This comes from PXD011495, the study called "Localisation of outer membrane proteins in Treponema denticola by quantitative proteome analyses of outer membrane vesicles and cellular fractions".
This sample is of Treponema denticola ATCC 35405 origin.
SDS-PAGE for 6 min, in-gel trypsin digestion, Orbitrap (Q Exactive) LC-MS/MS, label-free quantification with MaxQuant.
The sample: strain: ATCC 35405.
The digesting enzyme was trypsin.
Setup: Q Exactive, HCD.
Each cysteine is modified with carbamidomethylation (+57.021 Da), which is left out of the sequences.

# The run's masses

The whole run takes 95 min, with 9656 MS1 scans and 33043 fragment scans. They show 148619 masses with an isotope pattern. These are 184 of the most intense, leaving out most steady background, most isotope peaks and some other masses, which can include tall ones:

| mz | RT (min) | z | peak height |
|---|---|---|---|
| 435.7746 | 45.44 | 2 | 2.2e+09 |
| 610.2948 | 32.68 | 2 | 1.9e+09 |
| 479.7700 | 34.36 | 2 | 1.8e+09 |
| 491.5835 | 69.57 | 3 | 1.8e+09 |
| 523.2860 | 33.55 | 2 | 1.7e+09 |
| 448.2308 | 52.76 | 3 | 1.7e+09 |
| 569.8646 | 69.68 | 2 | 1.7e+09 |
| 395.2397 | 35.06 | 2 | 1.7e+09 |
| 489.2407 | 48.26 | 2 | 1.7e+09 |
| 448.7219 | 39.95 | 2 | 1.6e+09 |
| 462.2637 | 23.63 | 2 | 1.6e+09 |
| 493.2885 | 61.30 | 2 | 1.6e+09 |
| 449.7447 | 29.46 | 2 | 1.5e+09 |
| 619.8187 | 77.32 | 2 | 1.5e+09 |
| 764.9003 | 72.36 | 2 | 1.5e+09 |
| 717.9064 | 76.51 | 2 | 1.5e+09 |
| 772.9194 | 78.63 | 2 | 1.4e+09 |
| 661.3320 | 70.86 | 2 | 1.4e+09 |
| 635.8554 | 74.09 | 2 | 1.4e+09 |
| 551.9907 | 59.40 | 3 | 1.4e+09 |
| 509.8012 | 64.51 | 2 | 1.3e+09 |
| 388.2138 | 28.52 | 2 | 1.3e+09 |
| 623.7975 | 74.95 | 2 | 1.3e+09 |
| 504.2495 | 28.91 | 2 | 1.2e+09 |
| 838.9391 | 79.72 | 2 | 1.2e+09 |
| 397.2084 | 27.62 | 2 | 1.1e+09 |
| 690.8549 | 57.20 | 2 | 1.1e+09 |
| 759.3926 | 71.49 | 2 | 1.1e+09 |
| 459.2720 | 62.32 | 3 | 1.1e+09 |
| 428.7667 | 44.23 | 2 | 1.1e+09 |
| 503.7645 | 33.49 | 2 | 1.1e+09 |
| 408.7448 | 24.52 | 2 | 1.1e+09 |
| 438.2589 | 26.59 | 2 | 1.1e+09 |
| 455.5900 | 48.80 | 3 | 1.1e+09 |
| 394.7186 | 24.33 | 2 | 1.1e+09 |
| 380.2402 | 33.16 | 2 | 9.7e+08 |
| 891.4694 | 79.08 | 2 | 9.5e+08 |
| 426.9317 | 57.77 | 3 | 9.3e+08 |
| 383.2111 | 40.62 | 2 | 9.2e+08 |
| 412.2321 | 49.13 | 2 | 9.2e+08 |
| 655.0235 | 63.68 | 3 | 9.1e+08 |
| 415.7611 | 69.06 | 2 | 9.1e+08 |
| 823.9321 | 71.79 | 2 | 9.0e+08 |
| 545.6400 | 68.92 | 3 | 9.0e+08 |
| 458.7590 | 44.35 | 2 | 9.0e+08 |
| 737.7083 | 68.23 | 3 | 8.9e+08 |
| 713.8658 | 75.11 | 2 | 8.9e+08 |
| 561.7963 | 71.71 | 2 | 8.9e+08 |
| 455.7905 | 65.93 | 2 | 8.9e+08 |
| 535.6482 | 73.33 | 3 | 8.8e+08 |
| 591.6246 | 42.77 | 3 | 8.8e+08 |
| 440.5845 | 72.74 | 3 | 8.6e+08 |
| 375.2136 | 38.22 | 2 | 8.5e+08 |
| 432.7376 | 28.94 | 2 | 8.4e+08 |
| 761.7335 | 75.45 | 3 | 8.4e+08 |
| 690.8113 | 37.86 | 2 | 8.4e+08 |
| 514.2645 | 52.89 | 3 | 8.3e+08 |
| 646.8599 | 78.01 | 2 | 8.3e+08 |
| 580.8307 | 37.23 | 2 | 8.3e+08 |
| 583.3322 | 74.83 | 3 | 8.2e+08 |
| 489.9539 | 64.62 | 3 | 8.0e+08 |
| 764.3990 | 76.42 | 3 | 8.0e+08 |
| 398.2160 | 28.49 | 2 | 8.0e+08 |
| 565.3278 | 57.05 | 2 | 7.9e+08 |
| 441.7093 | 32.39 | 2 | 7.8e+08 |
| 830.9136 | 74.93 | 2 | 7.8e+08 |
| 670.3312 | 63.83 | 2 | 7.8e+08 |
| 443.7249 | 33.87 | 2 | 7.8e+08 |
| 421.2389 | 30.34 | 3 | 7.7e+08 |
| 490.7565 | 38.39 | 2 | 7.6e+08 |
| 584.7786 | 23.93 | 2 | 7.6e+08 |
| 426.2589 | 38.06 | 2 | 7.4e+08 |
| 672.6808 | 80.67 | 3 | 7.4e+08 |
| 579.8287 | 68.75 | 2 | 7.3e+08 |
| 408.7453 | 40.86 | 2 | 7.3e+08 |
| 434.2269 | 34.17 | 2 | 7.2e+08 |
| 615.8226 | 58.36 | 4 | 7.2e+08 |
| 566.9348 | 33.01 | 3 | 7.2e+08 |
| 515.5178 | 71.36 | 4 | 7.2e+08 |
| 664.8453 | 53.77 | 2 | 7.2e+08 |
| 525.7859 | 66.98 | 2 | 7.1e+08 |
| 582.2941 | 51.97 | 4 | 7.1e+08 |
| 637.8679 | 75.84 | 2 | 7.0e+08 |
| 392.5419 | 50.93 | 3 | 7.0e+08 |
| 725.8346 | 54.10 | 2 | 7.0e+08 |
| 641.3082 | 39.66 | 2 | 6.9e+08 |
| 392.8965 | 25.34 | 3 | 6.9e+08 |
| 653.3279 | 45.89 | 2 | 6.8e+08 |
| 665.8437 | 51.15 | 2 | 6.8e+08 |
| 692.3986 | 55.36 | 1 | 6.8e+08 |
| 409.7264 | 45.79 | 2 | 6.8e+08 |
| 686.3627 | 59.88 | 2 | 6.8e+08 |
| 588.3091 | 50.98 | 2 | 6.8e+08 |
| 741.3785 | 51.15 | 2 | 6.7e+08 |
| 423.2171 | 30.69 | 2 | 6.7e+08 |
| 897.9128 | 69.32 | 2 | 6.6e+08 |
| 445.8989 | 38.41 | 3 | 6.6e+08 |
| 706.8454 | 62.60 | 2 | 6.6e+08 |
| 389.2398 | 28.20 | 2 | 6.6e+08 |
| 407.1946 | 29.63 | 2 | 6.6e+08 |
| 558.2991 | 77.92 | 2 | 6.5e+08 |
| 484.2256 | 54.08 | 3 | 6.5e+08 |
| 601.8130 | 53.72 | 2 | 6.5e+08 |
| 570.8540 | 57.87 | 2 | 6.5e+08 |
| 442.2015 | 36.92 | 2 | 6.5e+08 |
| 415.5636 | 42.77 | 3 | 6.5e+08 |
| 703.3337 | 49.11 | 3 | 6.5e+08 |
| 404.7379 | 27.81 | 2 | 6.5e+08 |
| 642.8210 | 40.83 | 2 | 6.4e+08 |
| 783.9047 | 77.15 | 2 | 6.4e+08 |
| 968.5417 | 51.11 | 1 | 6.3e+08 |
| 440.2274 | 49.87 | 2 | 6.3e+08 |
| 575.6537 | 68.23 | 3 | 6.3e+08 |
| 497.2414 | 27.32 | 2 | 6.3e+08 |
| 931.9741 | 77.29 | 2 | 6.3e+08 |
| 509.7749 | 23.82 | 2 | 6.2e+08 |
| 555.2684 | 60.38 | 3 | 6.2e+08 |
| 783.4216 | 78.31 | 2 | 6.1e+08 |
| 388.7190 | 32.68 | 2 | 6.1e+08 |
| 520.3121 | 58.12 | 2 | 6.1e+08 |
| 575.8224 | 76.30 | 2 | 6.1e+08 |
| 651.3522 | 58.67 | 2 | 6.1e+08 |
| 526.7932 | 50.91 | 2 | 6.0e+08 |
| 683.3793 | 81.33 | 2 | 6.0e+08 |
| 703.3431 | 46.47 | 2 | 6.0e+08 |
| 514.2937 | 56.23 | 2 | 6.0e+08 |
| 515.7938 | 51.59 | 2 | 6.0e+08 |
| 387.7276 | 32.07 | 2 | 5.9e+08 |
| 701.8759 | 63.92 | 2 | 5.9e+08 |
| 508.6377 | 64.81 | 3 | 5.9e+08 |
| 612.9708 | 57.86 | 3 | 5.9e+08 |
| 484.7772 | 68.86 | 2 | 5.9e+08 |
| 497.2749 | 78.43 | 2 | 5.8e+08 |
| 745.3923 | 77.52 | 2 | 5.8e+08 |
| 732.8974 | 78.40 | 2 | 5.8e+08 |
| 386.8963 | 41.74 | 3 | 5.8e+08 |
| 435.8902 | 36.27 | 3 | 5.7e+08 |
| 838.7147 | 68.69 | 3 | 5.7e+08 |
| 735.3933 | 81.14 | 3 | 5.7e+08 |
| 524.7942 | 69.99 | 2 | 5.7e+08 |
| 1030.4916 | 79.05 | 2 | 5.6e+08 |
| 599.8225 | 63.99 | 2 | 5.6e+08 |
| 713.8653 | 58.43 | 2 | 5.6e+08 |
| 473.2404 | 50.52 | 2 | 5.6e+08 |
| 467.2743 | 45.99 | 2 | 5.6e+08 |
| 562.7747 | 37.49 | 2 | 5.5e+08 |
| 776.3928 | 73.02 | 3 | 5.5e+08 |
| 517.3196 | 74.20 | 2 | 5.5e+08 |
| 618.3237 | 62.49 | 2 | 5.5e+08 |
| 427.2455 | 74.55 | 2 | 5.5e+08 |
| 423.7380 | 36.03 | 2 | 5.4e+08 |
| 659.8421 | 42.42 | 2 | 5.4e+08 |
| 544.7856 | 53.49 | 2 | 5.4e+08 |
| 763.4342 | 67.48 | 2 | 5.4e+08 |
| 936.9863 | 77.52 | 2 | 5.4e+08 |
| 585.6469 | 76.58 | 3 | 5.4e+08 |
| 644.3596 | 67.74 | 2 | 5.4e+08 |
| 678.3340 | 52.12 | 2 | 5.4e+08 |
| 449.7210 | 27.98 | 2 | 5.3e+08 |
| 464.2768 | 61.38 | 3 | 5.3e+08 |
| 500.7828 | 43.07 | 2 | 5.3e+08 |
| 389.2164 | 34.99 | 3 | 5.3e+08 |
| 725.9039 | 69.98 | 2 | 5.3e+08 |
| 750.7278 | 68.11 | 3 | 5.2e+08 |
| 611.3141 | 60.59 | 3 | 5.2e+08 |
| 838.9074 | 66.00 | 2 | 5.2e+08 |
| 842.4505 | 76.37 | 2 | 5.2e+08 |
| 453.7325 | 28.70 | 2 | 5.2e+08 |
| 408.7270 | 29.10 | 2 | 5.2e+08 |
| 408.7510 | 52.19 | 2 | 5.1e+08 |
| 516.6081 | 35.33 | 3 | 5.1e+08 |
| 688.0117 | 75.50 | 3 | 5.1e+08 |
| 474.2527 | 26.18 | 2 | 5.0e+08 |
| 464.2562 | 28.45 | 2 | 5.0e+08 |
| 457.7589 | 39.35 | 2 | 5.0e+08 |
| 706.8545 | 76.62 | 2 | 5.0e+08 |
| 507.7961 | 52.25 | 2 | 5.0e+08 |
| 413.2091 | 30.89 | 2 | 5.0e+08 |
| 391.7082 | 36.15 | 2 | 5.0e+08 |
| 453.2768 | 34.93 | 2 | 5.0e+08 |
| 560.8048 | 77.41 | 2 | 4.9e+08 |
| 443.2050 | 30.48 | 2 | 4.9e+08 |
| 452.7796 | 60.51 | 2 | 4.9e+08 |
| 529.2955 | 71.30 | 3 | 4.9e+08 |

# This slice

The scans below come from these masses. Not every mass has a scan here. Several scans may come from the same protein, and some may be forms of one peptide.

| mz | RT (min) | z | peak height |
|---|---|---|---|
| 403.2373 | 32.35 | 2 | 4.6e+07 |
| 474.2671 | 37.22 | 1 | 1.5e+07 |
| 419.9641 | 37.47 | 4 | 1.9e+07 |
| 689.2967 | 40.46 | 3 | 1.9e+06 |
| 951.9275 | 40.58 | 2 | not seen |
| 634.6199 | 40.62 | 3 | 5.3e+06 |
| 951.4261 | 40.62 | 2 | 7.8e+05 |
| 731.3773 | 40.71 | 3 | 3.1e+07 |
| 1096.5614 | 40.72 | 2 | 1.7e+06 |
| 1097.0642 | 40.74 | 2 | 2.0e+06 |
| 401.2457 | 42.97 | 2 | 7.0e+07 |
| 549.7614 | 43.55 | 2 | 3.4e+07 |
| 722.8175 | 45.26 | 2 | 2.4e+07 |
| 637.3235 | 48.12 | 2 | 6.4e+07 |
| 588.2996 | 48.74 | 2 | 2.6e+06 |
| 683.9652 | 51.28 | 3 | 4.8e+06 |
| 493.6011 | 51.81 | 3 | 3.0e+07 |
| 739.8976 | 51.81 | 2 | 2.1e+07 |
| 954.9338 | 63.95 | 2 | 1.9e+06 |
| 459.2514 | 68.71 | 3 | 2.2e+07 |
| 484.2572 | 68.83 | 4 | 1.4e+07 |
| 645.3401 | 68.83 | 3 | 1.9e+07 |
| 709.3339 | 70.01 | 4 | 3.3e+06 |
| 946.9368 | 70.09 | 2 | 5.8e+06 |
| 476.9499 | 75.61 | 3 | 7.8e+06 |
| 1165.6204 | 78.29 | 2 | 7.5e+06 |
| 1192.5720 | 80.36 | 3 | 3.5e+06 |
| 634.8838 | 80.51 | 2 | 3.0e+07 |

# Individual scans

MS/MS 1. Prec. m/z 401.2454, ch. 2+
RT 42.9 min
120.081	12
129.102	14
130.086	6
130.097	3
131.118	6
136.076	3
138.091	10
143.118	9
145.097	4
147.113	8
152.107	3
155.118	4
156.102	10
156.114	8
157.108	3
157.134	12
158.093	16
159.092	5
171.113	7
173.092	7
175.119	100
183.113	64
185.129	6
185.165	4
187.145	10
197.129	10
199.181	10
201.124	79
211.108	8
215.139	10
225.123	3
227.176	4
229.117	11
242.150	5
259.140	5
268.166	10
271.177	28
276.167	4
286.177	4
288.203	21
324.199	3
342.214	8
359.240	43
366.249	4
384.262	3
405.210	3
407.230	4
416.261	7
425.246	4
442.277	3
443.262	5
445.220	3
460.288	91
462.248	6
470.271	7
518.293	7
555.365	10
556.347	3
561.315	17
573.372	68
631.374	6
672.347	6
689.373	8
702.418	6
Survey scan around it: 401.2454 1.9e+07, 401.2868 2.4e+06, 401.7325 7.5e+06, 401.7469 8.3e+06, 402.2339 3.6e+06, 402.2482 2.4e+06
Candidate: EVLTAIR
Match confidence: 99%
Protein: Methyl-accepting chemotaxis protein (TDE_2549, Q73JZ0)
Assigned peaks: int. TA-CO (145.097) | y1-H2O (157.108) | int. AI-CO (157.134) | y1-NH3 (158.093) | int. TA (173.092) | y1 (175.119) | int. AI (185.129) | int. LT-CO (187.145) | int. LT-H2O (197.129) | a2 (201.124) | b2-H2O (211.108) | int. LT (215.139) | b2 (229.117) | int. LTA-H2O (268.166) | y2-NH3 (271.177) | int. LTA (286.177) | y2 (288.203) | y3-NH3 (342.214) | y3 (359.240) | y4-H2O (442.277) | y4-NH3 (443.262) | y4 (460.288) | y5-H2O (555.365) | y5-NH3 (556.347) | y5 (573.372)

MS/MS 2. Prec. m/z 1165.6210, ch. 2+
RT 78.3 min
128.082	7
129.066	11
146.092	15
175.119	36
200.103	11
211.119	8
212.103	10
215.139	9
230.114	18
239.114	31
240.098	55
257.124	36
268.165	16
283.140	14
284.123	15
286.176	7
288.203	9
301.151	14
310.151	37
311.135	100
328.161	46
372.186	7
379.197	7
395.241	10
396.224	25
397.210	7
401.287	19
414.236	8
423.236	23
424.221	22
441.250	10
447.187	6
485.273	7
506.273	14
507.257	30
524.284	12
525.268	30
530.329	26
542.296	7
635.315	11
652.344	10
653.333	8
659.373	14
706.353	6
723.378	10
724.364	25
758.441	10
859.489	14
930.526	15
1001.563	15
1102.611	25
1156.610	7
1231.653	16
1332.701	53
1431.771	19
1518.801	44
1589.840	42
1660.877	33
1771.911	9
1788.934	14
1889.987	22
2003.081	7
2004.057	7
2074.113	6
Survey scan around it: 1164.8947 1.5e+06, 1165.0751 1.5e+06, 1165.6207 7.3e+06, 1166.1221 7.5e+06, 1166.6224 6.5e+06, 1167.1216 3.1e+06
Candidate: QQALTQAASVTETAATVEEIIR
Match confidence: 99%
Protein: Methyl-accepting chemotaxis protein (TDE_2549, Q73JZ0)
Assigned peaks: y1 (175.119) | int. QA (200.103) | int. TQ-H2O (212.103) | int. LT (215.139) | int. TQ (230.114) | b2-H2O (239.114) | b2-NH3 (240.098) | b2 (257.124) | int. ALT-H2O (268.165) | int. TQA-H2O (283.140) | int. ALT (286.176) | y2 (288.203) | int. TQA (301.151) | b3-H2O (310.151) | b3-NH3 (311.135) | b3 (328.161) | int. TQAA (372.186) | y3 (401.287) | int. QALT (414.236) | b4-H2O (423.236) | b4-NH3 (424.221) | b4 (441.250) | b5-H2O (524.284) | b5-NH3 (525.268) | y4 (530.329) | b5 (542.296) | b6-H2O (652.344) | y5 (659.373) | b7-H2O (723.378) | b7-NH3 (724.364) | y6 (758.441) | y7 (859.489) | y8 (930.526) | y9 (1001.563) | y10 (1102.611) | p-H2O²⁺ (1156.610) | y11 (1231.653) | y12 (1332.701) | y13 (1431.771) | y14 (1518.801) | y15 (1589.840) | y16 (1660.877) | y17-NH3 (1771.911) | y17 (1788.934) | y18 (1889.987) | y19 (2003.081) | y20 (2074.113)

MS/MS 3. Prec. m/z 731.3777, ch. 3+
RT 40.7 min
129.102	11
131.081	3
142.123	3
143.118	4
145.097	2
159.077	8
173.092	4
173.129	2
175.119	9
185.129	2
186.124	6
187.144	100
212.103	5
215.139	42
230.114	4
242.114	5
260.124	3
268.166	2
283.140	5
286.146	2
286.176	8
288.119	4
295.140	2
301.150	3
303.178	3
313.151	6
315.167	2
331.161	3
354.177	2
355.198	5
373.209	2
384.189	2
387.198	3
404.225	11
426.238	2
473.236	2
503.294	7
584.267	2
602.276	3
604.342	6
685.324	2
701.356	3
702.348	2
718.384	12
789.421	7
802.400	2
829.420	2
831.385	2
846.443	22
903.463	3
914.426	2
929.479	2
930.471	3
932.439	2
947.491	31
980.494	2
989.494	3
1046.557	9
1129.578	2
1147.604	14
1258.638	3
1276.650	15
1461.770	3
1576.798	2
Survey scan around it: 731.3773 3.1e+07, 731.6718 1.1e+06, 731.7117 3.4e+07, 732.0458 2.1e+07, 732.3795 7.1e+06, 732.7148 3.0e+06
Candidate: TLASATADGKETVTGANTVTQR
Match confidence: 99%
Protein: Methyl-accepting chemotaxis protein (TDE_2549, Q73JZ0)
Assigned peaks: int. AS-CO (131.081) | int. AT-CO (145.097) | int. AS (159.077) | int. AT (173.092) | y1 (175.119) | int. LA (185.129) | int. GK (186.124) | a2 (187.144) | int. TQ-H2O (212.103) | b2 (215.139) | int. TQ (230.114) | int. SAT-H2O (242.114) | int. SAT (260.124) | b3-H2O (268.166) | b3 (286.176) | int. TAD (288.119) | int. DGK (301.150) | y2 (303.178) | int. GKE (315.167) | int. ASAT (331.161) | b4-H2O (355.198) | b4 (373.209) | y3-NH3 (387.198) | y3 (404.225) | b5-H2O (426.238) | y4 (503.294) | y5 (604.342) | y6-NH3 (701.356) | b15²⁺ (702.348) | y6 (718.384) | y7 (789.421) | y8-NH3 (829.420) | y8 (846.443) | y9-H2O (929.479) | y9-NH3 (930.471) | y9 (947.491) | y20-H2O²⁺ (980.494) | y20²⁺ (989.494) | y10 (1046.557) | y11 (1147.604) | y12-H2O (1258.638) | y12 (1276.650) | y14 (1461.770) | y15 (1576.798)

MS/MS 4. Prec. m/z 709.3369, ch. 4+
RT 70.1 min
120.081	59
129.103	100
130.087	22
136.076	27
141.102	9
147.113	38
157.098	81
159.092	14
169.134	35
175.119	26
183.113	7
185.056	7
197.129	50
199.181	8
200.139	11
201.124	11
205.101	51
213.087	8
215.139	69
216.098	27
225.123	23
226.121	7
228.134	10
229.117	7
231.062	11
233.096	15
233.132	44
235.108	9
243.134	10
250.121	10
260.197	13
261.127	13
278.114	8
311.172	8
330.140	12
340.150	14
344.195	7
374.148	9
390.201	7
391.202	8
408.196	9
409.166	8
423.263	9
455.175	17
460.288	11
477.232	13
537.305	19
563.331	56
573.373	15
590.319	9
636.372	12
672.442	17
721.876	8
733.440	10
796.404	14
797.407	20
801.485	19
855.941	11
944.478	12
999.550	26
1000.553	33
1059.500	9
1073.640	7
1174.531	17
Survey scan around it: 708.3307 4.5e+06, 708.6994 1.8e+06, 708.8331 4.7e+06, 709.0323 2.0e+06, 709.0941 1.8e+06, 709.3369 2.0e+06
Candidate: TMSQN(+0.98)LMNAMHEQENGSKEVLTAIR selected as M+1
Match confidence: 30%
Could also be: TMSQNLMN(+0.98)AMHEQENGSKEVLTAIR selected as M+1 - 25%; TMSQNLMNAMHEQEN(+0.98)GSKEVLTAIR selected as M+1 - 20%; TMSQ(+0.98)NLMNAMHEQENGSKEVLTAIR selected as M+1 - 10%
Protein: Methyl-accepting chemotaxis protein (TDE_2549, Q73JZ0)
Assigned peaks, taking the likeliest candidate: y1 (175.119) | a2 (205.101) | b2 (233.096) | y4 (460.288) | y5 (573.373) | y6 (672.442) | y7 (801.485) | y15²⁺ (855.941) | y10 (1073.640)

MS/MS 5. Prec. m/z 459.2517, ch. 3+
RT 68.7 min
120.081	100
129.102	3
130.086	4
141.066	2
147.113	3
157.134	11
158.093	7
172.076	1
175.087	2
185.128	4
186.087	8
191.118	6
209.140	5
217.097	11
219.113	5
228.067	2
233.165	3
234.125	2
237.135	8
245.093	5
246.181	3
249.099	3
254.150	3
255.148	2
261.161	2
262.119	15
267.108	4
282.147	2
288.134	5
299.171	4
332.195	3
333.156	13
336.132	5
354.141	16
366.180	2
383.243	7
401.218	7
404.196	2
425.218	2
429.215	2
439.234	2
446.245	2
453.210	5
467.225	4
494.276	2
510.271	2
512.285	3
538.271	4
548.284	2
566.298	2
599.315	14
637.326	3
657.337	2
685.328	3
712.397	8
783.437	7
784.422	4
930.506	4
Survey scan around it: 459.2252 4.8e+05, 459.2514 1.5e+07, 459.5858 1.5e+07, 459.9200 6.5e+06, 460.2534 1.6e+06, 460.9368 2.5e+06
Candidate: FNAIFALSEHVK
Match confidence: 99%
Protein: Methyl-accepting chemotaxis protein (TDE_2549, Q73JZ0)
Assigned peaks: imm F (120.081) | y1-H2O (129.102) | y1-NH3 (130.086) | y1 (147.113) | int. AI-CO (157.134) | int. NA-CO (158.093) | int. AI (185.128) | int. NA (186.087) | int. FA-CO (191.118) | int. HV-CO (209.140) | int. FA (219.113) | int. IF-CO (233.165) | a2 (234.125) | int. HV (237.135) | b2-NH3 (245.093) | y2 (246.181) | int. EH-H2O (249.099) | int. IF (261.161) | b2 (262.119) | int. EH (267.108) | int. NAI (299.171) | int. AIF (332.195) | b3 (333.156) | int. SEH-H2O (336.132) | int. SEH (354.141) | int. EHV (366.180) | y3 (383.243) | b4-NH3 (429.215) | b4 (446.245) | int. SEHV (453.210) | int. LSEH (467.225) | y4-H2O (494.276) | y4 (512.285) | y5 (599.315) | y6 (712.397) | y7 (783.437) | y8 (930.506)

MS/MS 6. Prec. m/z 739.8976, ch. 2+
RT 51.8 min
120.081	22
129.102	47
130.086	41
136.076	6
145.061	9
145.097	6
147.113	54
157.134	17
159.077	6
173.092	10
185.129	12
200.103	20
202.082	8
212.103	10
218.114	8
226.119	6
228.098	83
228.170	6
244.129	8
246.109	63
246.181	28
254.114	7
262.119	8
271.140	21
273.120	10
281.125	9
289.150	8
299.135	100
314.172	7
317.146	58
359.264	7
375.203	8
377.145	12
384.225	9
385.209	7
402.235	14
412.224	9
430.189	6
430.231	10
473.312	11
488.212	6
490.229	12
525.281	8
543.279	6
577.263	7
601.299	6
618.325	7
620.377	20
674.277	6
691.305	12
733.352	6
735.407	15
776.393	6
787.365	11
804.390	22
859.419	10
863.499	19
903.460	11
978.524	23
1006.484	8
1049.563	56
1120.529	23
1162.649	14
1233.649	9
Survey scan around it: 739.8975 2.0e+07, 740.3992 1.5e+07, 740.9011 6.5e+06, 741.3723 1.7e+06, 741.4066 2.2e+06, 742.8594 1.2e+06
Candidate: SGTAIADKDFNLVK
Match confidence: 99%
Protein: Methyl-accepting chemotaxis protein (TDE_2549, Q73JZ0)
Assigned peaks: imm F (120.081) | y1-H2O (129.102) | y1-NH3 (130.086) | b2 (145.061) | int. TA-CO (145.097) | y1 (147.113) | int. AI-CO (157.134) | int. GT (159.077) | int. TA (173.092) | int. AI (185.129) | a3 (218.114) | b3-H2O (228.098) | y2-H2O (228.170) | int. DK (244.129) | b3 (246.109) | y2 (246.181) | int. FN (262.119) | a4 (289.150) | b4-H2O (299.135) | b4 (317.146) | y3 (359.264) | int. FNL (375.203) | int. DFN (377.145) | a5 (402.235) | b5 (430.231) | y4 (473.312) | int. DFNL (490.229) | y9²⁺ (525.281) | y5 (620.377) | y6 (735.407) | b9 (859.419) | y7 (863.499) | y8 (978.524) | b10 (1006.484) | y9 (1049.563) | b11 (1120.529) | y10 (1162.649)

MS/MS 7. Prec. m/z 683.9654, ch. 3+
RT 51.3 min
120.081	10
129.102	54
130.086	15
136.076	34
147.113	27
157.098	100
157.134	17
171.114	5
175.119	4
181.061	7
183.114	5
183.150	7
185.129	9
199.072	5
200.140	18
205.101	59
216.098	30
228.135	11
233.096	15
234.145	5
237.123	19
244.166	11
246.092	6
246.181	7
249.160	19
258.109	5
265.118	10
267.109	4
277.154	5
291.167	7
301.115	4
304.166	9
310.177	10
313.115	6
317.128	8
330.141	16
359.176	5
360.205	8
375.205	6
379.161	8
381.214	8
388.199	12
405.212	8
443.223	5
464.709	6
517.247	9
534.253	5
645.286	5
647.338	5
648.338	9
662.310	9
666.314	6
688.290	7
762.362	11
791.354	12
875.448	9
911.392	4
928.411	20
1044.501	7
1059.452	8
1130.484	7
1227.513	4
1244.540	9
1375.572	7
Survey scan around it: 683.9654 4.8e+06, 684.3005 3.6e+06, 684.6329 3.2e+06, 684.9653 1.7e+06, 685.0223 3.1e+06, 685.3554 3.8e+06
Candidate: TMSQNLMNAMHEQENGSK
Match confidence: 99%
Protein: Methyl-accepting chemotaxis protein (TDE_2549, Q73JZ0)
Assigned peaks: y1-H2O (129.102) | y1-NH3 (130.086) | y1 (147.113) | a2 (205.101) | b2 (233.096) | y2 (234.145) | y3 (291.167) | int. ENG (301.115) | int. MNA (317.128) | int. SQN (330.141) | int. NLM (359.176) | y4 (405.212) | int. SQNL (443.223) | y8²⁺ (464.709) | y5 (534.253) | y6-NH3 (645.286) | y6 (662.310) | y12²⁺ (688.290) | y7 (791.354) | y8-NH3 (911.392) | y8 (928.411) | y9 (1059.452) | y10 (1130.484) | y11-NH3 (1227.513) | y11 (1244.540) | y12 (1375.572)

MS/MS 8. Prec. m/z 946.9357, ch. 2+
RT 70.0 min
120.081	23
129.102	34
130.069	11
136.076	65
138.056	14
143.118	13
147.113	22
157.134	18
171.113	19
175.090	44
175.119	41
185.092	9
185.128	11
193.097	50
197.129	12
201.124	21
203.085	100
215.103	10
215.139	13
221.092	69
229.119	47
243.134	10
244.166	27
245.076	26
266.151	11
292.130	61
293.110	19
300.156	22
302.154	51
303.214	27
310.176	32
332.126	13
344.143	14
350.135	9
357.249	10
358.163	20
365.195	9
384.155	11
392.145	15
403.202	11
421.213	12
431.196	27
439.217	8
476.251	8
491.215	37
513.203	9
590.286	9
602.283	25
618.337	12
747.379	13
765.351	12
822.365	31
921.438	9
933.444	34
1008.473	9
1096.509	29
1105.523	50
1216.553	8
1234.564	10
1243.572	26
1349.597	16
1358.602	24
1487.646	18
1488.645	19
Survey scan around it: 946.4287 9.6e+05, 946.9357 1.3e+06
Candidate: MAVEIDEPSVGYYEYK
Match confidence: 99%
Protein: Methyl-accepting chemotaxis protein (TDE_2549, Q73JZ0)
Assigned peaks: y1-H2O (129.102) | imm Y (136.076) | y1 (147.113) | a2 (175.090) | b2 (203.085) | int. AVE (300.156) | b3 (302.154) | y2 (310.176) | int. EID (358.163) | int. GYY (384.155) | a4 (403.202) | y3-H2O (421.213) | b4 (431.196) | y3 (439.217) | y4 (602.283) | y5 (765.351) | y6 (822.365) | y7 (921.438) | y8 (1008.473) | y9 (1105.523) | y10-H2O (1216.553) | y10 (1234.564) | y11 (1349.597)

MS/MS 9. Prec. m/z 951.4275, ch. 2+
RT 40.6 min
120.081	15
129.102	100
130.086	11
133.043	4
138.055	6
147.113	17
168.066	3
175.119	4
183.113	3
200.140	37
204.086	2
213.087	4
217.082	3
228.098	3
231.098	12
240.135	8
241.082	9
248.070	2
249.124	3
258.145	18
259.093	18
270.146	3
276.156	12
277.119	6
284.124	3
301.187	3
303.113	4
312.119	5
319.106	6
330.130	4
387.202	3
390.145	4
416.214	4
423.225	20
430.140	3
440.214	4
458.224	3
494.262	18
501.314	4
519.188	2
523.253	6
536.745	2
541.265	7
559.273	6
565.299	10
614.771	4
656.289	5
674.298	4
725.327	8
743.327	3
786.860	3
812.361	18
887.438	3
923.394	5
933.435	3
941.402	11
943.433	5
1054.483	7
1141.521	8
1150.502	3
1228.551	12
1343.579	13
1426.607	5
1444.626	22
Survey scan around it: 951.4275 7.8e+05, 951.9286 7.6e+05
Candidate: EEAKTDSSLESCAAFEK
Match confidence: 99%
Protein: Methyl-accepting chemotaxis protein (TDE_2549, Q73JZ0)
Assigned peaks: imm F (120.081) | y1-H2O (129.102) | y1-NH3 (130.086) | imm C(cam) (133.043) | y1 (147.113) | int. AK (200.140) | int. TD (217.082) | a2 (231.098) | b2-H2O (241.082) | int. SC (248.070) | int. FE-CO (249.124) | y2-H2O (258.145) | b2 (259.093) | y2 (276.156) | int. FE (277.119) | int. AKT (301.187) | int. CAA (303.113) | b3-H2O (312.119) | int. SCA (319.106) | b3 (330.130) | int. SCAA (390.145) | int. AKTD (416.214) | y3 (423.225) | b4-H2O (440.214) | b4 (458.224) | y4 (494.262) | b10-H2O²⁺ (536.745) | b5-H2O (541.265) | b5 (559.273) | y5 (565.299) | b6-H2O (656.289) | b6 (674.298) | y6 (725.327) | b7-H2O (743.327) | y14²⁺ (786.860) | y7 (812.361) | y8-H2O (923.394) | y8 (941.402) | b9-H2O (943.433) | y9 (1054.483) | y10 (1141.521) | y11 (1228.551) | y12 (1343.579) | y13-H2O (1426.607) | y13 (1444.626)

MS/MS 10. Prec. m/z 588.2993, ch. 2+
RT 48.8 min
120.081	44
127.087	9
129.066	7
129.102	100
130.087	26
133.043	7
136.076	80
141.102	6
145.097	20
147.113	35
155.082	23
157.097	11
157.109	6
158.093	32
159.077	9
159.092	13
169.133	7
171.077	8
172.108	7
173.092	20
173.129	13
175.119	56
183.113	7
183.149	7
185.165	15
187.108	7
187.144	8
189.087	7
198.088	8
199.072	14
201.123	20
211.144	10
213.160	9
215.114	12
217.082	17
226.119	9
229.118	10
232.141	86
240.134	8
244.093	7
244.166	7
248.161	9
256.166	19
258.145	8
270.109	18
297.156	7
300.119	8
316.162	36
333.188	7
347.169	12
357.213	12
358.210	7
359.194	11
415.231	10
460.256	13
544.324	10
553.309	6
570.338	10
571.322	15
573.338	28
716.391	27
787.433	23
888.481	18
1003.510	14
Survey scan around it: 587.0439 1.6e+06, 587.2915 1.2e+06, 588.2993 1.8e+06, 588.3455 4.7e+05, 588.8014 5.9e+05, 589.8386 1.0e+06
Candidate: ATDTAE(+14.02)ILDGR
Match confidence: 60%
Could also be: ATDTAE(+14.02)IIDGR - 30%
The sequence fits with Ile and with Leu.
Protein: Methyl-accepting chemotaxis protein (TDE_2549, Q73JZ0)
Assigned peaks, taking the likeliest candidate: a2 (145.097) | b2-H2O (155.082) | y1-H2O (157.109) | y1-NH3 (158.093) | b2 (173.092) | y1 (175.119) | y2-NH3 (215.114) | y2 (232.141) | b3-H2O (270.109) | y3 (347.169) | y4 (460.256) | y5 (573.338) | y6 (716.391) | y7 (787.433) | y8 (888.481) | y9 (1003.510)

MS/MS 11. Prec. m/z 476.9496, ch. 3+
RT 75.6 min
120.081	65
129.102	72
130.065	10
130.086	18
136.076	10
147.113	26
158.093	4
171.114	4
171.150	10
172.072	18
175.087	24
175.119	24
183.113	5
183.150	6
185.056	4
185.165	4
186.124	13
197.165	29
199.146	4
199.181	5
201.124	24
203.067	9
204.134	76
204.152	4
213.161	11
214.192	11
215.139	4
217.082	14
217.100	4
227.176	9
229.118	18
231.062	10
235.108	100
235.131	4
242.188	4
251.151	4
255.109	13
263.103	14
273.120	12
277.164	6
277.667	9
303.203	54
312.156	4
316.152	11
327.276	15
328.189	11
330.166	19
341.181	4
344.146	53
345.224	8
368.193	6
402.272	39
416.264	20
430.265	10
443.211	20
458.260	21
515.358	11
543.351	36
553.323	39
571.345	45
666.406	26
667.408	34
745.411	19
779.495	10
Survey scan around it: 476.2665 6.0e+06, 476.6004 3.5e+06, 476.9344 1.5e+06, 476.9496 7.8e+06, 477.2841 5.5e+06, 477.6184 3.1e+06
Candidate: KISELIDDIVVGK
Match confidence: 99%
Protein: Methyl-accepting chemotaxis protein (TDE_2549, Q73JZ0)
Assigned peaks: y1-H2O (129.102) | y1-NH3 (130.086) | y1 (147.113) | y2-H2O (186.124) | y2 (204.134) | a2 (214.192) | b2 (242.188) | b5-NH3²⁺ (277.667) | y3 (303.203) | int. ISE-H2O (312.156) | int. DIV (328.189) | int. ISE (330.166) | int. IDD (344.146) | y4 (402.272) | a4 (430.265) | int. DDIV (443.211) | b4 (458.260) | y5 (515.358) | a5 (543.351) | b5 (571.345) | b6-NH3 (667.408) | y7 (745.411)
Another precursor seems to contribute: DFLGNTILHAAVR (3+, m/z 476.27): y1 (175.119) | b2 (263.103) | y3 (345.224) | y4 (416.264) | y5 (553.323) | y6 (666.406) | y7 (779.495)

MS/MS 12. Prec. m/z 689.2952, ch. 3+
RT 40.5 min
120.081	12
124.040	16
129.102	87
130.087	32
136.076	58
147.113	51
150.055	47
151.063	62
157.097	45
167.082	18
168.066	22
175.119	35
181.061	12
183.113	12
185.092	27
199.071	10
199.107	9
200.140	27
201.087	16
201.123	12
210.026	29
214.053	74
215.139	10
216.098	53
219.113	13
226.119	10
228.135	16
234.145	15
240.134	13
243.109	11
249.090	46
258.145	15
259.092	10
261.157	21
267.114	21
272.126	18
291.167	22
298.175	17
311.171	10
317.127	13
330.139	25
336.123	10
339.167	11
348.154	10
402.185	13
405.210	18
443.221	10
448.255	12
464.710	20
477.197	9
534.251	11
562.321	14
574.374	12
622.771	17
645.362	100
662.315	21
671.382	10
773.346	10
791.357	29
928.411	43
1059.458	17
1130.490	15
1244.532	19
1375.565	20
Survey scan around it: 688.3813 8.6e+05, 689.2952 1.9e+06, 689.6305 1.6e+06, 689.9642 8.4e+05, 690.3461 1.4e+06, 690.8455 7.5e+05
Relative to scan 7, the neutral mass is about 15.99 Da heavier. The peaks in common include that scan's y6, y7, y8, y8²⁺, y9, y10, y11 and y12. Shifted by that mass: scan 7's b2 to 249.090.
Candidate: TM(+15.99)SQNLMNAMHEQENGSK
Match confidence: 99%
Protein: Methyl-accepting chemotaxis protein (TDE_2549, Q73JZ0)
Assigned peaks: y1-H2O (129.102) | y1-NH3 (130.087) | y1 (147.113) | b2-CH4SO (185.092) | y2 (234.145) | b2 (249.090) | b3-CH4SO (272.126) | y3 (291.167) | int. MNA (317.127) | int. SQN (330.139) | b3 (336.123) | y4 (405.210) | y8²⁺ (464.710) | y5 (534.251) | y11²⁺ (622.771) | y6 (662.315) | y7-H2O (773.346) | y7 (791.357) | y8 (928.411) | y9 (1059.458) | y10 (1130.490) | y11 (1244.532) | y12 (1375.565)

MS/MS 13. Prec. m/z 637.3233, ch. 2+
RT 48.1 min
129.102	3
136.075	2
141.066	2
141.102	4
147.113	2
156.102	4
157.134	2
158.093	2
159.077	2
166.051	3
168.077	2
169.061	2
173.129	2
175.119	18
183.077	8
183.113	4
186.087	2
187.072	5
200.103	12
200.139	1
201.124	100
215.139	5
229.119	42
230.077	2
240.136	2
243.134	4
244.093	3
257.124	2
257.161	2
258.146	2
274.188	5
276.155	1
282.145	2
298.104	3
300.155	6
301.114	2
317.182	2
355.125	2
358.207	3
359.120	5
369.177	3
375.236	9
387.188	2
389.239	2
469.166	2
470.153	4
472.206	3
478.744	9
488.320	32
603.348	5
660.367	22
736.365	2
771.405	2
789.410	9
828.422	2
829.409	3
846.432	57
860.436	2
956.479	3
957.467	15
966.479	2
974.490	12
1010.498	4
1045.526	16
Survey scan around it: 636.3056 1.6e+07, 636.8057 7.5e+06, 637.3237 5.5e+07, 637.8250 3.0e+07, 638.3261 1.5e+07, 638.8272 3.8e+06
Candidate: DIAQGEGDLTVR
Match confidence: 99%
Protein: Methyl-accepting chemotaxis protein (TDE_2549, Q73JZ0)
Assigned peaks: y1-NH3 (158.093) | int. GE-CO (159.077) | int. GE-H2O (169.061) | y1 (175.119) | int. QG (186.087) | int. GE (187.072) | int. AQ (200.103) | a2 (201.124) | int. LT (215.139) | b2 (229.119) | int. GEG (244.093) | int. AQG (257.124) | y2-NH3 (257.161) | y2 (274.188) | b3-H2O (282.145) | b3 (300.155) | y3-NH3 (358.207) | int. GEGD (359.120) | y3 (375.236) | int. GDLT (387.188) | y9-H2O²⁺ (478.744) | y4 (488.320) | y5 (603.348) | y6 (660.367) | y7-H2O (771.405) | y7 (789.410) | y8-H2O (828.422) | y8-NH3 (829.409) | y8 (846.432) | y9-H2O (956.479) | y9-NH3 (957.467) | y9 (974.490) | y10 (1045.526)

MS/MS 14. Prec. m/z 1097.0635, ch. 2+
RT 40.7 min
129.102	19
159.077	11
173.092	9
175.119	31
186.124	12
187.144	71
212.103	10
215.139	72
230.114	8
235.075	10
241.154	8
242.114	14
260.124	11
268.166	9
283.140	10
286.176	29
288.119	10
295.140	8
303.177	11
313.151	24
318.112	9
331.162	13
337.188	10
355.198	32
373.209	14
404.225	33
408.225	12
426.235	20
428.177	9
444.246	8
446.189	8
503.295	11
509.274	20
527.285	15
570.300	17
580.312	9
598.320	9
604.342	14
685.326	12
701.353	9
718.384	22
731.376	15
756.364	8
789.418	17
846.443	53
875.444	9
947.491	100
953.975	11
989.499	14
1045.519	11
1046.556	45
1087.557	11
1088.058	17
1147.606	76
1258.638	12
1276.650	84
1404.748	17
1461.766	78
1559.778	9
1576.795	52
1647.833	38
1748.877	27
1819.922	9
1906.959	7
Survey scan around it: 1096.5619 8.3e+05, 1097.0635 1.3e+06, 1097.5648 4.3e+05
Candidate: TLASATADGKETVTGANTVTQR selected as M+1
Match confidence: 99%
Protein: Methyl-accepting chemotaxis protein (TDE_2549, Q73JZ0)
Assigned peaks: int. AS (159.077) | int. AT (173.092) | y1 (175.119) | int. GK (186.124) | a2 (187.144) | int. TQ-H2O (212.103) | b2 (215.139) | int. TQ (230.114) | int. SAT-H2O (242.114) | int. SAT (260.124) | b3-H2O (268.166) | b3 (286.176) | int. TAD (288.119) | y2 (303.177) | int. ASAT (331.162) | b4-H2O (355.198) | b4 (373.209) | y3 (404.225) | b5-H2O (426.235) | b5 (444.246) | y4 (503.295) | b6-H2O (527.285) | b7-H2O (598.320) | y5 (604.342) | y6-NH3 (701.353) | y6 (718.384) | y7 (789.418) | y8 (846.443) | y9 (947.491) | y19²⁺ (953.975) | y20²⁺ (989.499) | b11 (1045.519) | y10 (1046.556) | p-H2O²⁺ (1087.557) | p-NH3²⁺ (1088.058) | y11 (1147.606) | y12-H2O (1258.638) | y12 (1276.650) | y13 (1404.748) | y14 (1461.766) | y15-NH3 (1559.778) | y15 (1576.795) | y16 (1647.833) | y17 (1748.877) | y18 (1819.922) | y19 (1906.959)

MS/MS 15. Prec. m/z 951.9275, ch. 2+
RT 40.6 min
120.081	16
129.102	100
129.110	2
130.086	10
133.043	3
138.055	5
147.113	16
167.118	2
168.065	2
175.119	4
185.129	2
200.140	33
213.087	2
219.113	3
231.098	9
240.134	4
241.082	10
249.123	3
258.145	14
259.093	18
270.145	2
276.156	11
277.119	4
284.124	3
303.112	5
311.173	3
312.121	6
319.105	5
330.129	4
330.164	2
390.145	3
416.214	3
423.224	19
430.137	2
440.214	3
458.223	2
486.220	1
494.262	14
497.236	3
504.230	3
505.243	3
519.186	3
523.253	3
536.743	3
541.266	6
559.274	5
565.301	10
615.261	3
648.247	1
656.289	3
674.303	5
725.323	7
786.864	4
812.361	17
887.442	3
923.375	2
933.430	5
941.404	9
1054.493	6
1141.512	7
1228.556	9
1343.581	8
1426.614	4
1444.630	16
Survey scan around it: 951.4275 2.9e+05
Candidate: EEAKTDSSLESCAAFEK selected as M+1
Match confidence: 99%
Protein: Methyl-accepting chemotaxis protein (TDE_2549, Q73JZ0)
Assigned peaks: imm F (120.081) | y1-H2O (129.102) | y1-NH3 (130.086) | imm C(cam) (133.043) | y1 (147.113) | int. AK (200.140) | int. AF (219.113) | a2 (231.098) | b2-H2O (241.082) | int. FE-CO (249.123) | y2-H2O (258.145) | b2 (259.093) | y2 (276.156) | int. FE (277.119) | int. CAA (303.112) | b3-H2O (312.121) | int. SCA (319.105) | b3 (330.129) | int. SLE (330.164) | int. SCAA (390.145) | int. AKTD (416.214) | y3 (423.224) | b4-H2O (440.214) | b4 (458.223) | y4 (494.262) | b10-H2O²⁺ (536.743) | b5-H2O (541.266) | b5 (559.274) | y5 (565.301) | b6-H2O (656.289) | b6 (674.303) | y6 (725.323) | y14²⁺ (786.864) | y7 (812.361) | y8 (941.404) | y9 (1054.493) | y10 (1141.512) | y11 (1228.556) | y12 (1343.581) | y13-H2O (1426.614) | y13 (1444.630)

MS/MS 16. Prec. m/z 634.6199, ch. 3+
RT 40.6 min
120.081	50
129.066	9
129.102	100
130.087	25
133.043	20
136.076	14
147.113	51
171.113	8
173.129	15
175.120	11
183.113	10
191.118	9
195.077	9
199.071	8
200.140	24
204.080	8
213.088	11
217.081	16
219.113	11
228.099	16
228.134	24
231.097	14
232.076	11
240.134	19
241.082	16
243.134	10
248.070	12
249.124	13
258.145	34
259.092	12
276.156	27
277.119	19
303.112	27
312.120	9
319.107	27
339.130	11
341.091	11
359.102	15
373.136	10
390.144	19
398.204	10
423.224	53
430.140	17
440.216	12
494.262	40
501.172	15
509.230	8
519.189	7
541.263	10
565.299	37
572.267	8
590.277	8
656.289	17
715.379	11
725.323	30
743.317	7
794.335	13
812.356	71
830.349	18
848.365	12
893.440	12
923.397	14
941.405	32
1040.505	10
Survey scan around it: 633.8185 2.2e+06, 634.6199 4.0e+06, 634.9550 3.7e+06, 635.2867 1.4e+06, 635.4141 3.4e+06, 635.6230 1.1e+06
Same neutral mass as scan 9, at another charge and at about the same time. Shared peaks include that scan's y1, y2, y3, y4, y5, y6, y7 and y8.
Candidate: EEAKTDSSLESCAAFEK
Match confidence: 99%
Protein: Methyl-accepting chemotaxis protein (TDE_2549, Q73JZ0)
Assigned peaks: imm F (120.081) | y1-H2O (129.102) | y1-NH3 (130.087) | imm C(cam) (133.043) | y1 (147.113) | int. AF-CO (191.118) | int. TD-H2O (199.071) | int. AK (200.140) | int. CA-CO (204.080) | int. TD (217.081) | int. AF (219.113) | a2 (231.097) | int. CA (232.076) | b2-H2O (241.082) | int. LE (243.134) | int. SC (248.070) | int. FE-CO (249.124) | y2-H2O (258.145) | b2 (259.092) | y2 (276.156) | int. FE (277.119) | int. CAA (303.112) | b3-H2O (312.120) | int. SCA (319.107) | int. SCAA (390.144) | y3 (423.224) | b4-H2O (440.216) | y4 (494.262) | b5-H2O (541.263) | y5 (565.299) | b6-H2O (656.289) | y6 (725.323) | b7-H2O (743.317) | y7 (812.356) | b8-H2O (830.349) | b8 (848.365) | y8-H2O (923.397) | y8 (941.405)

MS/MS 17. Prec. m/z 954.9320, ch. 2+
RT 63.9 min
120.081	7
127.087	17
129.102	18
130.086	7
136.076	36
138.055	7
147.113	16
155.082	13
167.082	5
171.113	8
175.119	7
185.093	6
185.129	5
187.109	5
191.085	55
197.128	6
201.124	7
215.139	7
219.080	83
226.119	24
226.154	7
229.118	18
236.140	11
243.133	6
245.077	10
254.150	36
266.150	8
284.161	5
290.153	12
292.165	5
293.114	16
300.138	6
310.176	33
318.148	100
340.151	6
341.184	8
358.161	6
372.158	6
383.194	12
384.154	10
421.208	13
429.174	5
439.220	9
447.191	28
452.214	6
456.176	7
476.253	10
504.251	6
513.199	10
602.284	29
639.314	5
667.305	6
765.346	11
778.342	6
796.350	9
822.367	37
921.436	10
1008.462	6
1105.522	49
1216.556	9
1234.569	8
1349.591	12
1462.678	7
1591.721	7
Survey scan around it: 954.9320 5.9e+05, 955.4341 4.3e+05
Compared with scan 8, this peptide measures about 15.99 Da heavier. Recurring here: scan 8's y4, y5, y6, y7, y8, y9, y10 and y11. Shifted by that mass: that scan's b2 to 219.080, b3 to 318.148, b4 to 447.191.
Candidate: M(+15.99)AVEIDEPSVGYYEYK
Match confidence: 99%
Protein: Methyl-accepting chemotaxis protein (TDE_2549, Q73JZ0)
Assigned peaks: y1-H2O (129.102) | y1-NH3 (130.086) | imm Y (136.076) | y1 (147.113) | b2-CH4SO (155.082) | int. PS-H2O (167.082) | int. AV (171.113) | int. PS (185.093) | int. SV (187.109) | a2 (191.085) | int. VE-CO (201.124) | int. EI-CO (215.139) | b2 (219.080) | int. VE (229.118) | int. EI (243.133) | int. DE (245.077) | b3-CH4SO (254.150) | int. PSV-H2O (266.150) | int. PSV (284.161) | a3 (290.153) | y2-H2O (292.165) | int. YE (293.114) | b3-H2O (300.138) | y2 (310.176) | b3 (318.148) | int. EID-H2O (340.151) | int. PSVG (341.184) | int. EID (358.161) | b4-CH4SO (383.194) | int. GYY (384.154) | y3-H2O (421.208) | y3 (439.220) | b4 (447.191) | int. YYE (456.176) | int. GYYE (513.199) | y4 (602.284) | int. PSVGYY (667.305) | y5 (765.346) | y6 (822.367) | y7 (921.436) | y8 (1008.462) | y9 (1105.522) | y10-H2O (1216.556) | y10 (1234.569) | y11 (1349.591) | y12 (1462.678) | y13 (1591.721)

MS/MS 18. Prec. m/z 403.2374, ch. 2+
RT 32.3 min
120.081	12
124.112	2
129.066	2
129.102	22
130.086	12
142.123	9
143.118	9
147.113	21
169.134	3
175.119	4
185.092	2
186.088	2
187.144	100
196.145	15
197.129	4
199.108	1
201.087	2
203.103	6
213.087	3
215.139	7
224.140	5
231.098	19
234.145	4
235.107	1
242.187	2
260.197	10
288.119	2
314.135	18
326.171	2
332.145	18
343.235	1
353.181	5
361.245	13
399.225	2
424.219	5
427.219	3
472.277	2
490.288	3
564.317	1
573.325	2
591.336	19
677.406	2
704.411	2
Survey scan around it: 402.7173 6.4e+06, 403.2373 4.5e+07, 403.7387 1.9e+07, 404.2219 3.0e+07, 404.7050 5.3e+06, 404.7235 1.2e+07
Candidate: TITETLK
Match confidence: 99%
Protein: Methyl-accepting chemotaxis protein (TDE_2549, Q73JZ0)
Assigned peaks: y1-H2O (129.102) | y1-NH3 (130.086) | y1 (147.113) | a2 (187.144) | b2-H2O (197.129) | int. TE-CO (203.103) | int. TE-H2O (213.087) | b2 (215.139) | int. TE (231.098) | y2-H2O (242.187) | y2 (260.197) | int. TET-H2O (314.135) | int. TET (332.145) | y3-H2O (343.235) | y3 (361.245) | b4-H2O (427.219) | y4-H2O (472.277) | y4 (490.288) | y5-H2O (573.325) | y5 (591.336)

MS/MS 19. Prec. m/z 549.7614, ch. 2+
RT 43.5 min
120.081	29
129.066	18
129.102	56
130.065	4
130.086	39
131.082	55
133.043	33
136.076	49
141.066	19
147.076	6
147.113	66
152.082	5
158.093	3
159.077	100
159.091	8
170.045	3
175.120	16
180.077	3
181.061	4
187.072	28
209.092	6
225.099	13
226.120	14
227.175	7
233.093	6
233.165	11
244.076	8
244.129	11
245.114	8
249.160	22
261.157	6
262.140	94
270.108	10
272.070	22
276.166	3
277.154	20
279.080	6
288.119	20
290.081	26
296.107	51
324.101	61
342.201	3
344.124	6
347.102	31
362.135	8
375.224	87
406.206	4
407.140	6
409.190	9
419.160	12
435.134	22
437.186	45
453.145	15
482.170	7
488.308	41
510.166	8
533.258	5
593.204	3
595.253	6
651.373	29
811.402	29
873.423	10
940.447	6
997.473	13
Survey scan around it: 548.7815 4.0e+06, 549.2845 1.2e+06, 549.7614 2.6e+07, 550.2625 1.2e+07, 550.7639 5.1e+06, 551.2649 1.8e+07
Candidate: TGECYILDK
Match confidence: 99%
Protein: Methyl-accepting chemotaxis protein (TDE_2549, Q73JZ0)
Assigned peaks: y1-H2O (129.102) | y1-NH3 (130.086) | a2 (131.082) | imm C(cam) (133.043) | imm Y (136.076) | b2-H2O (141.066) | y1 (147.113) | b2 (159.077) | int. GE (187.072) | int. IL (227.175) | y2-H2O (244.129) | y2-NH3 (245.114) | int. YI-CO (249.160) | y2 (262.140) | b3-H2O (270.108) | int. EC-H2O (272.070) | int. YI (277.154) | b3 (288.119) | int. EC (290.081) | int. CY-CO (296.107) | int. CY (324.101) | int. ILD (342.201) | int. GEC (347.102) | y3 (375.224) | y6²⁺ (406.206) | int. ECY-H2O (435.134) | int. CYI (437.186) | int. ECY (453.145) | y4 (488.308) | int. GECY (510.166) | b5-H2O (593.204) | y5 (651.373) | y6 (811.402) | y7 (940.447) | y8 (997.473)

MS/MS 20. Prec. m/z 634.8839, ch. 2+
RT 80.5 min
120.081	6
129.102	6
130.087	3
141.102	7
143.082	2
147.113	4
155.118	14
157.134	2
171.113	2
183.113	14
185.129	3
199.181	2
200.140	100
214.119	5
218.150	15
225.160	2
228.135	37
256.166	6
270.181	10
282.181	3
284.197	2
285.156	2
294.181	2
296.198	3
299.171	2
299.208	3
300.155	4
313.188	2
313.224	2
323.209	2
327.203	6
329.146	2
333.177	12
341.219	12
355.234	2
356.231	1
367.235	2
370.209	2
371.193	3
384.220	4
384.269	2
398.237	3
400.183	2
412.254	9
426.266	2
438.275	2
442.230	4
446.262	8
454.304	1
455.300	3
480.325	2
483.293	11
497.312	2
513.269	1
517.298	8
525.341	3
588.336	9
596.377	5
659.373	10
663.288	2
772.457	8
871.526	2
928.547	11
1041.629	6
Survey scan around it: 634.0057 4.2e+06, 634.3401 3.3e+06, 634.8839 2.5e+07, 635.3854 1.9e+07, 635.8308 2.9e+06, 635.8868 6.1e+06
Candidate: NIIGVLAAAIDAK
Match confidence: 99%
Protein: Methyl-accepting chemotaxis protein (TDE_2549, Q73JZ0)
Assigned peaks: y1-H2O (129.102) | y1-NH3 (130.087) | int. AA (143.082) | y1 (147.113) | int. LA-CO (157.134) | int. IG (171.113) | int. LA (185.129) | a2 (200.140) | int. AAA (214.119) | y2 (218.150) | b2 (228.135) | int. LAA (256.166) | int. IGV (270.181) | int. IIG (284.197) | int. AID (300.155) | a3 (313.224) | b3-H2O (323.209) | int. LAAA (327.203) | y3 (333.177) | b3 (341.219) | int. VLAA (355.234) | int. AAID (371.193) | b4 (398.237) | y4 (446.262) | b5 (497.312) | y5 (517.298) | y6 (588.336) | y7 (659.373) | y8 (772.457) | y9 (871.526) | y10 (928.547) | y11 (1041.629)

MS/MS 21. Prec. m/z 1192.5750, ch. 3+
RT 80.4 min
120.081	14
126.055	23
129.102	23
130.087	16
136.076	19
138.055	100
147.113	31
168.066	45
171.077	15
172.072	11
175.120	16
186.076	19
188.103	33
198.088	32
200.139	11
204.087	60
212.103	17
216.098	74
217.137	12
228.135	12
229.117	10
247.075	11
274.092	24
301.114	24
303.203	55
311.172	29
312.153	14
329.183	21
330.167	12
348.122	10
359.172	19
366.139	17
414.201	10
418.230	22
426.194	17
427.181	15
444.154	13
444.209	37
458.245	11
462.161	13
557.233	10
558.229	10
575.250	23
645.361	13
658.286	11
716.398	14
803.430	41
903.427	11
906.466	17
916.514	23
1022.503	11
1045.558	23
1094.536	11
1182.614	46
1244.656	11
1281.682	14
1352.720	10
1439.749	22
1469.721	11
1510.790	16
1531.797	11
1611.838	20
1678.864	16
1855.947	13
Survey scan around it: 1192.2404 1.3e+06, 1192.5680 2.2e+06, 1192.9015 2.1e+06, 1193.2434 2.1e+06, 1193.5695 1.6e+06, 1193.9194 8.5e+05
Candidate: NTIDMTNIGNELASNM(+15.99)TETASAVHQISANIDGVK
Match confidence: 90%
Protein: Methyl-accepting chemotaxis protein (TDE_2549, Q73JZ0)
Assigned peaks: y1-H2O (129.102) | y1-NH3 (130.087) | y1 (147.113) | int. GN (172.072) | a2 (188.103) | b2-H2O (198.088) | int. NI-CO (200.139) | b2 (216.098) | int. NI (228.135) | int. ID (229.117) | int. DM (247.075) | int. GNE (301.114) | y3 (303.203) | b3-H2O (311.172) | b3-NH3 (312.153) | b3 (329.183) | int. TID (330.167) | int. DMT (348.122) | int. IGNE (414.201) | y4 (418.230) | b4-NH3 (427.181) | b4 (444.209) | b5-NH3 (558.229) | b5 (575.250) | y6 (645.361) | b6-H2O (658.286) | y7 (716.398) | y8 (803.430) | b8 (903.427) | y9 (916.514)

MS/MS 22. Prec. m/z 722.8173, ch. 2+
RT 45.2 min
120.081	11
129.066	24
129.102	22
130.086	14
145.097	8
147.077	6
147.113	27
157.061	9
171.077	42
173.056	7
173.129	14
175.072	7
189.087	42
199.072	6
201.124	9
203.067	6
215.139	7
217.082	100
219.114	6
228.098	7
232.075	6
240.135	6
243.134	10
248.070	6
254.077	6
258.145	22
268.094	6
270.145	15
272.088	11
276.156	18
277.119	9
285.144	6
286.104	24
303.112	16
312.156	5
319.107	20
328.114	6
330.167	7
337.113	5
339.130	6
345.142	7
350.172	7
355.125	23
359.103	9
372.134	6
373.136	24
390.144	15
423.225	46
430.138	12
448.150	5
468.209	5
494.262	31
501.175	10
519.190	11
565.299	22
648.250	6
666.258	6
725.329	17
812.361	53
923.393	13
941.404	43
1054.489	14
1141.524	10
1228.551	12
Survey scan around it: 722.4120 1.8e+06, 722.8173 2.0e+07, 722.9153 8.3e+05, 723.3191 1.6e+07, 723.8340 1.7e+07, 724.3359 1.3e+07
Relative to scan 16, this peptide measures about 457.22 Da lighter. Recurring here: scan 16's y1, y2, y3, y4, y5, y6, y7 and y8.
Candidate: TDSSLESCAAFEK
Match confidence: 99%
Protein: Methyl-accepting chemotaxis protein (TDE_2549, Q73JZ0)
Assigned peaks: imm F (120.081) | y1-H2O (129.102) | y1-NH3 (130.086) | int. SS-CO (147.077) | y1 (147.113) | int. SS-H2O (157.061) | int. SL-CO (173.129) | int. SS (175.072) | a2 (189.087) | b2-H2O (199.072) | int. SL (201.124) | int. DS (203.067) | int. LE-CO (215.139) | b2 (217.082) | int. AF (219.114) | int. CA (232.075) | int. LE (243.134) | int. SC (248.070) | y2-H2O (258.145) | y2 (276.156) | int. FE (277.119) | b3-H2O (286.104) | int. CAA (303.112) | int. SLE-H2O (312.156) | int. SCA (319.107) | int. SLE (330.167) | b4-H2O (373.136) | int. SCAA (390.144) | y3 (423.225) | int. ESCA (448.150) | y4 (494.262) | y5 (565.299) | y6 (725.329) | y7 (812.361) | y8-H2O (923.393) | y8 (941.404) | y9 (1054.489) | y10 (1141.524) | y11 (1228.551)

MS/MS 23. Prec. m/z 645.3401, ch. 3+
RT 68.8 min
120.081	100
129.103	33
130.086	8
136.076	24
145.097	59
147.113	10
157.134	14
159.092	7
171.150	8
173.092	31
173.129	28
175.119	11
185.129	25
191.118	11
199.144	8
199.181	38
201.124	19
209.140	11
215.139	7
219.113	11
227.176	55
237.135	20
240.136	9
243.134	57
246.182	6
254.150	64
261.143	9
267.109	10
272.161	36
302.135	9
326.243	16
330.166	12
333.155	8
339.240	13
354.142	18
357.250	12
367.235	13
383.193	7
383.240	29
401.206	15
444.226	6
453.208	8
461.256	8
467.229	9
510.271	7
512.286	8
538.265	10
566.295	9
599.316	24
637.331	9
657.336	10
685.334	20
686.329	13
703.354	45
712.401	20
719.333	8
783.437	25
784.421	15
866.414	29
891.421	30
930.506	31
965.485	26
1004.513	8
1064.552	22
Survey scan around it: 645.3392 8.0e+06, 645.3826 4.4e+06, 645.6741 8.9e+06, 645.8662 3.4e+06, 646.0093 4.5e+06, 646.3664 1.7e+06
Compared with scan 5, the neutral mass is about 558.27 Da heavier. Recurring here: scan 5's y1, y2, y3, y4, y5, y6, y7 and y8. Moved by the same mass: scan 5's b3 to 891.421 (b8 here), b4 to 1004.513 (b9 here).
Candidate: TAEEKFNAIFALSEHVK
Match confidence: 99%
Protein: Methyl-accepting chemotaxis protein (TDE_2549, Q73JZ0)
Assigned peaks: imm F (120.081) | y1-H2O (129.103) | y1-NH3 (130.086) | a2 (145.097) | y1 (147.113) | b2 (173.092) | y2 (246.182) | int. ALS-H2O (254.150) | int. ALS (272.161) | b3 (302.135) | int. LSE (330.166) | int. FNA (333.155) | int. SEH (354.142) | y3 (383.240) | int. ALSE (401.206) | int. SEHV (453.208) | int. LSEH (467.229) | y4 (512.286) | y5 (599.316) | b13-NH3²⁺ (703.354) | y6 (712.401) | y7 (783.437) | b8 (891.421) | y8 (930.506) | b9 (1004.513)

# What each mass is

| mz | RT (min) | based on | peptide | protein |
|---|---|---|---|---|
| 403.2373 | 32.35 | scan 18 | TITETLK | Methyl-accepting chemotaxis protein (Q73JZ0) |
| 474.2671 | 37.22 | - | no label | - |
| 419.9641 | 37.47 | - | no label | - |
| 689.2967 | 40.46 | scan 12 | TM(+15.99)SQNLMNAMHEQENGSK | Methyl-accepting chemotaxis protein (Q73JZ0) |
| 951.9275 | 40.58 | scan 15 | EEAKTDSSLESCAAFEK selected as M+1 | Methyl-accepting chemotaxis protein (Q73JZ0) |
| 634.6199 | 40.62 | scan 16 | EEAKTDSSLESCAAFEK | Methyl-accepting chemotaxis protein (Q73JZ0) |
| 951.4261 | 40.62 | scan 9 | EEAKTDSSLESCAAFEK | Methyl-accepting chemotaxis protein (Q73JZ0) |
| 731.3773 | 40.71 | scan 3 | TLASATADGKETVTGANTVTQR | Methyl-accepting chemotaxis protein (Q73JZ0) |
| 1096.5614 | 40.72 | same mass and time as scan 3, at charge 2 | TLASATADGKETVTGANTVTQR | Methyl-accepting chemotaxis protein (Q73JZ0) |
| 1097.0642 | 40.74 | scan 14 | TLASATADGKETVTGANTVTQR selected as M+1 | Methyl-accepting chemotaxis protein (Q73JZ0) |
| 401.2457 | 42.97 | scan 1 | EVLTAIR | Methyl-accepting chemotaxis protein (Q73JZ0) |
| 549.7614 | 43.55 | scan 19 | TGECYILDK | Methyl-accepting chemotaxis protein (Q73JZ0) |
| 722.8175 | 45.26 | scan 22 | TDSSLESCAAFEK | Methyl-accepting chemotaxis protein (Q73JZ0) |
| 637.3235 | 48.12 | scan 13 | DIAQGEGDLTVR | Methyl-accepting chemotaxis protein (Q73JZ0) |
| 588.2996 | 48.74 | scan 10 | ATDTAE(+14.02)ILDGR (I or L uncertain) | Methyl-accepting chemotaxis protein (Q73JZ0) |
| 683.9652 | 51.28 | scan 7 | TMSQNLMNAMHEQENGSK | Methyl-accepting chemotaxis protein (Q73JZ0) |
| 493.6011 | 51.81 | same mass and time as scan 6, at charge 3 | SGTAIADKDFNLVK | Methyl-accepting chemotaxis protein (Q73JZ0) |
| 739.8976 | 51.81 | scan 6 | SGTAIADKDFNLVK | Methyl-accepting chemotaxis protein (Q73JZ0) |
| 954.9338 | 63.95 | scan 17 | M(+15.99)AVEIDEPSVGYYEYK | Methyl-accepting chemotaxis protein (Q73JZ0) |
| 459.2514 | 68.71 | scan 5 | FNAIFALSEHVK | Methyl-accepting chemotaxis protein (Q73JZ0) |
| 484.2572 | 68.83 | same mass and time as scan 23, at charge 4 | TAEEKFNAIFALSEHVK | Methyl-accepting chemotaxis protein (Q73JZ0) |
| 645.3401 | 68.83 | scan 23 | TAEEKFNAIFALSEHVK | Methyl-accepting chemotaxis protein (Q73JZ0) |
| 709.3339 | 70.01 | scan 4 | TMSQN(+0.98)LMNAMHEQENGSKEVLTAIR selected as M+1 (uncertain) | Methyl-accepting chemotaxis protein (Q73JZ0) |
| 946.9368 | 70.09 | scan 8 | MAVEIDEPSVGYYEYK | Methyl-accepting chemotaxis protein (Q73JZ0) |
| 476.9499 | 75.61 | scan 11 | KISELIDDIVVGK | Methyl-accepting chemotaxis protein (Q73JZ0) |
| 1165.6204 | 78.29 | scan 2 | QQALTQAASVTETAATVEEIIR | Methyl-accepting chemotaxis protein (Q73JZ0) |
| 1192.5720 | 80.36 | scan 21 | NTIDMTNIGNELASNM(+15.99)TETASAVHQISANIDGVK | Methyl-accepting chemotaxis protein (Q73JZ0) |
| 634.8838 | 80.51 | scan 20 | NIIGVLAAAIDAK | Methyl-accepting chemotaxis protein (Q73JZ0) |

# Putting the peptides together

- Scans 1, 2, 3, 4, 5, 6, 7, 8, 9, 10, 11, 12, 13, 14, 15, 16, 17, 18, 19, 20, 21, 22 and 23: 18 peptides of Methyl-accepting chemotaxis protein (TDE_2549, Q73JZ0). These scans cover residues 52-62, 167-215, 222-254, 327-338, 371-426, 472-493, 556-562 and 577-618 of its 699 residues.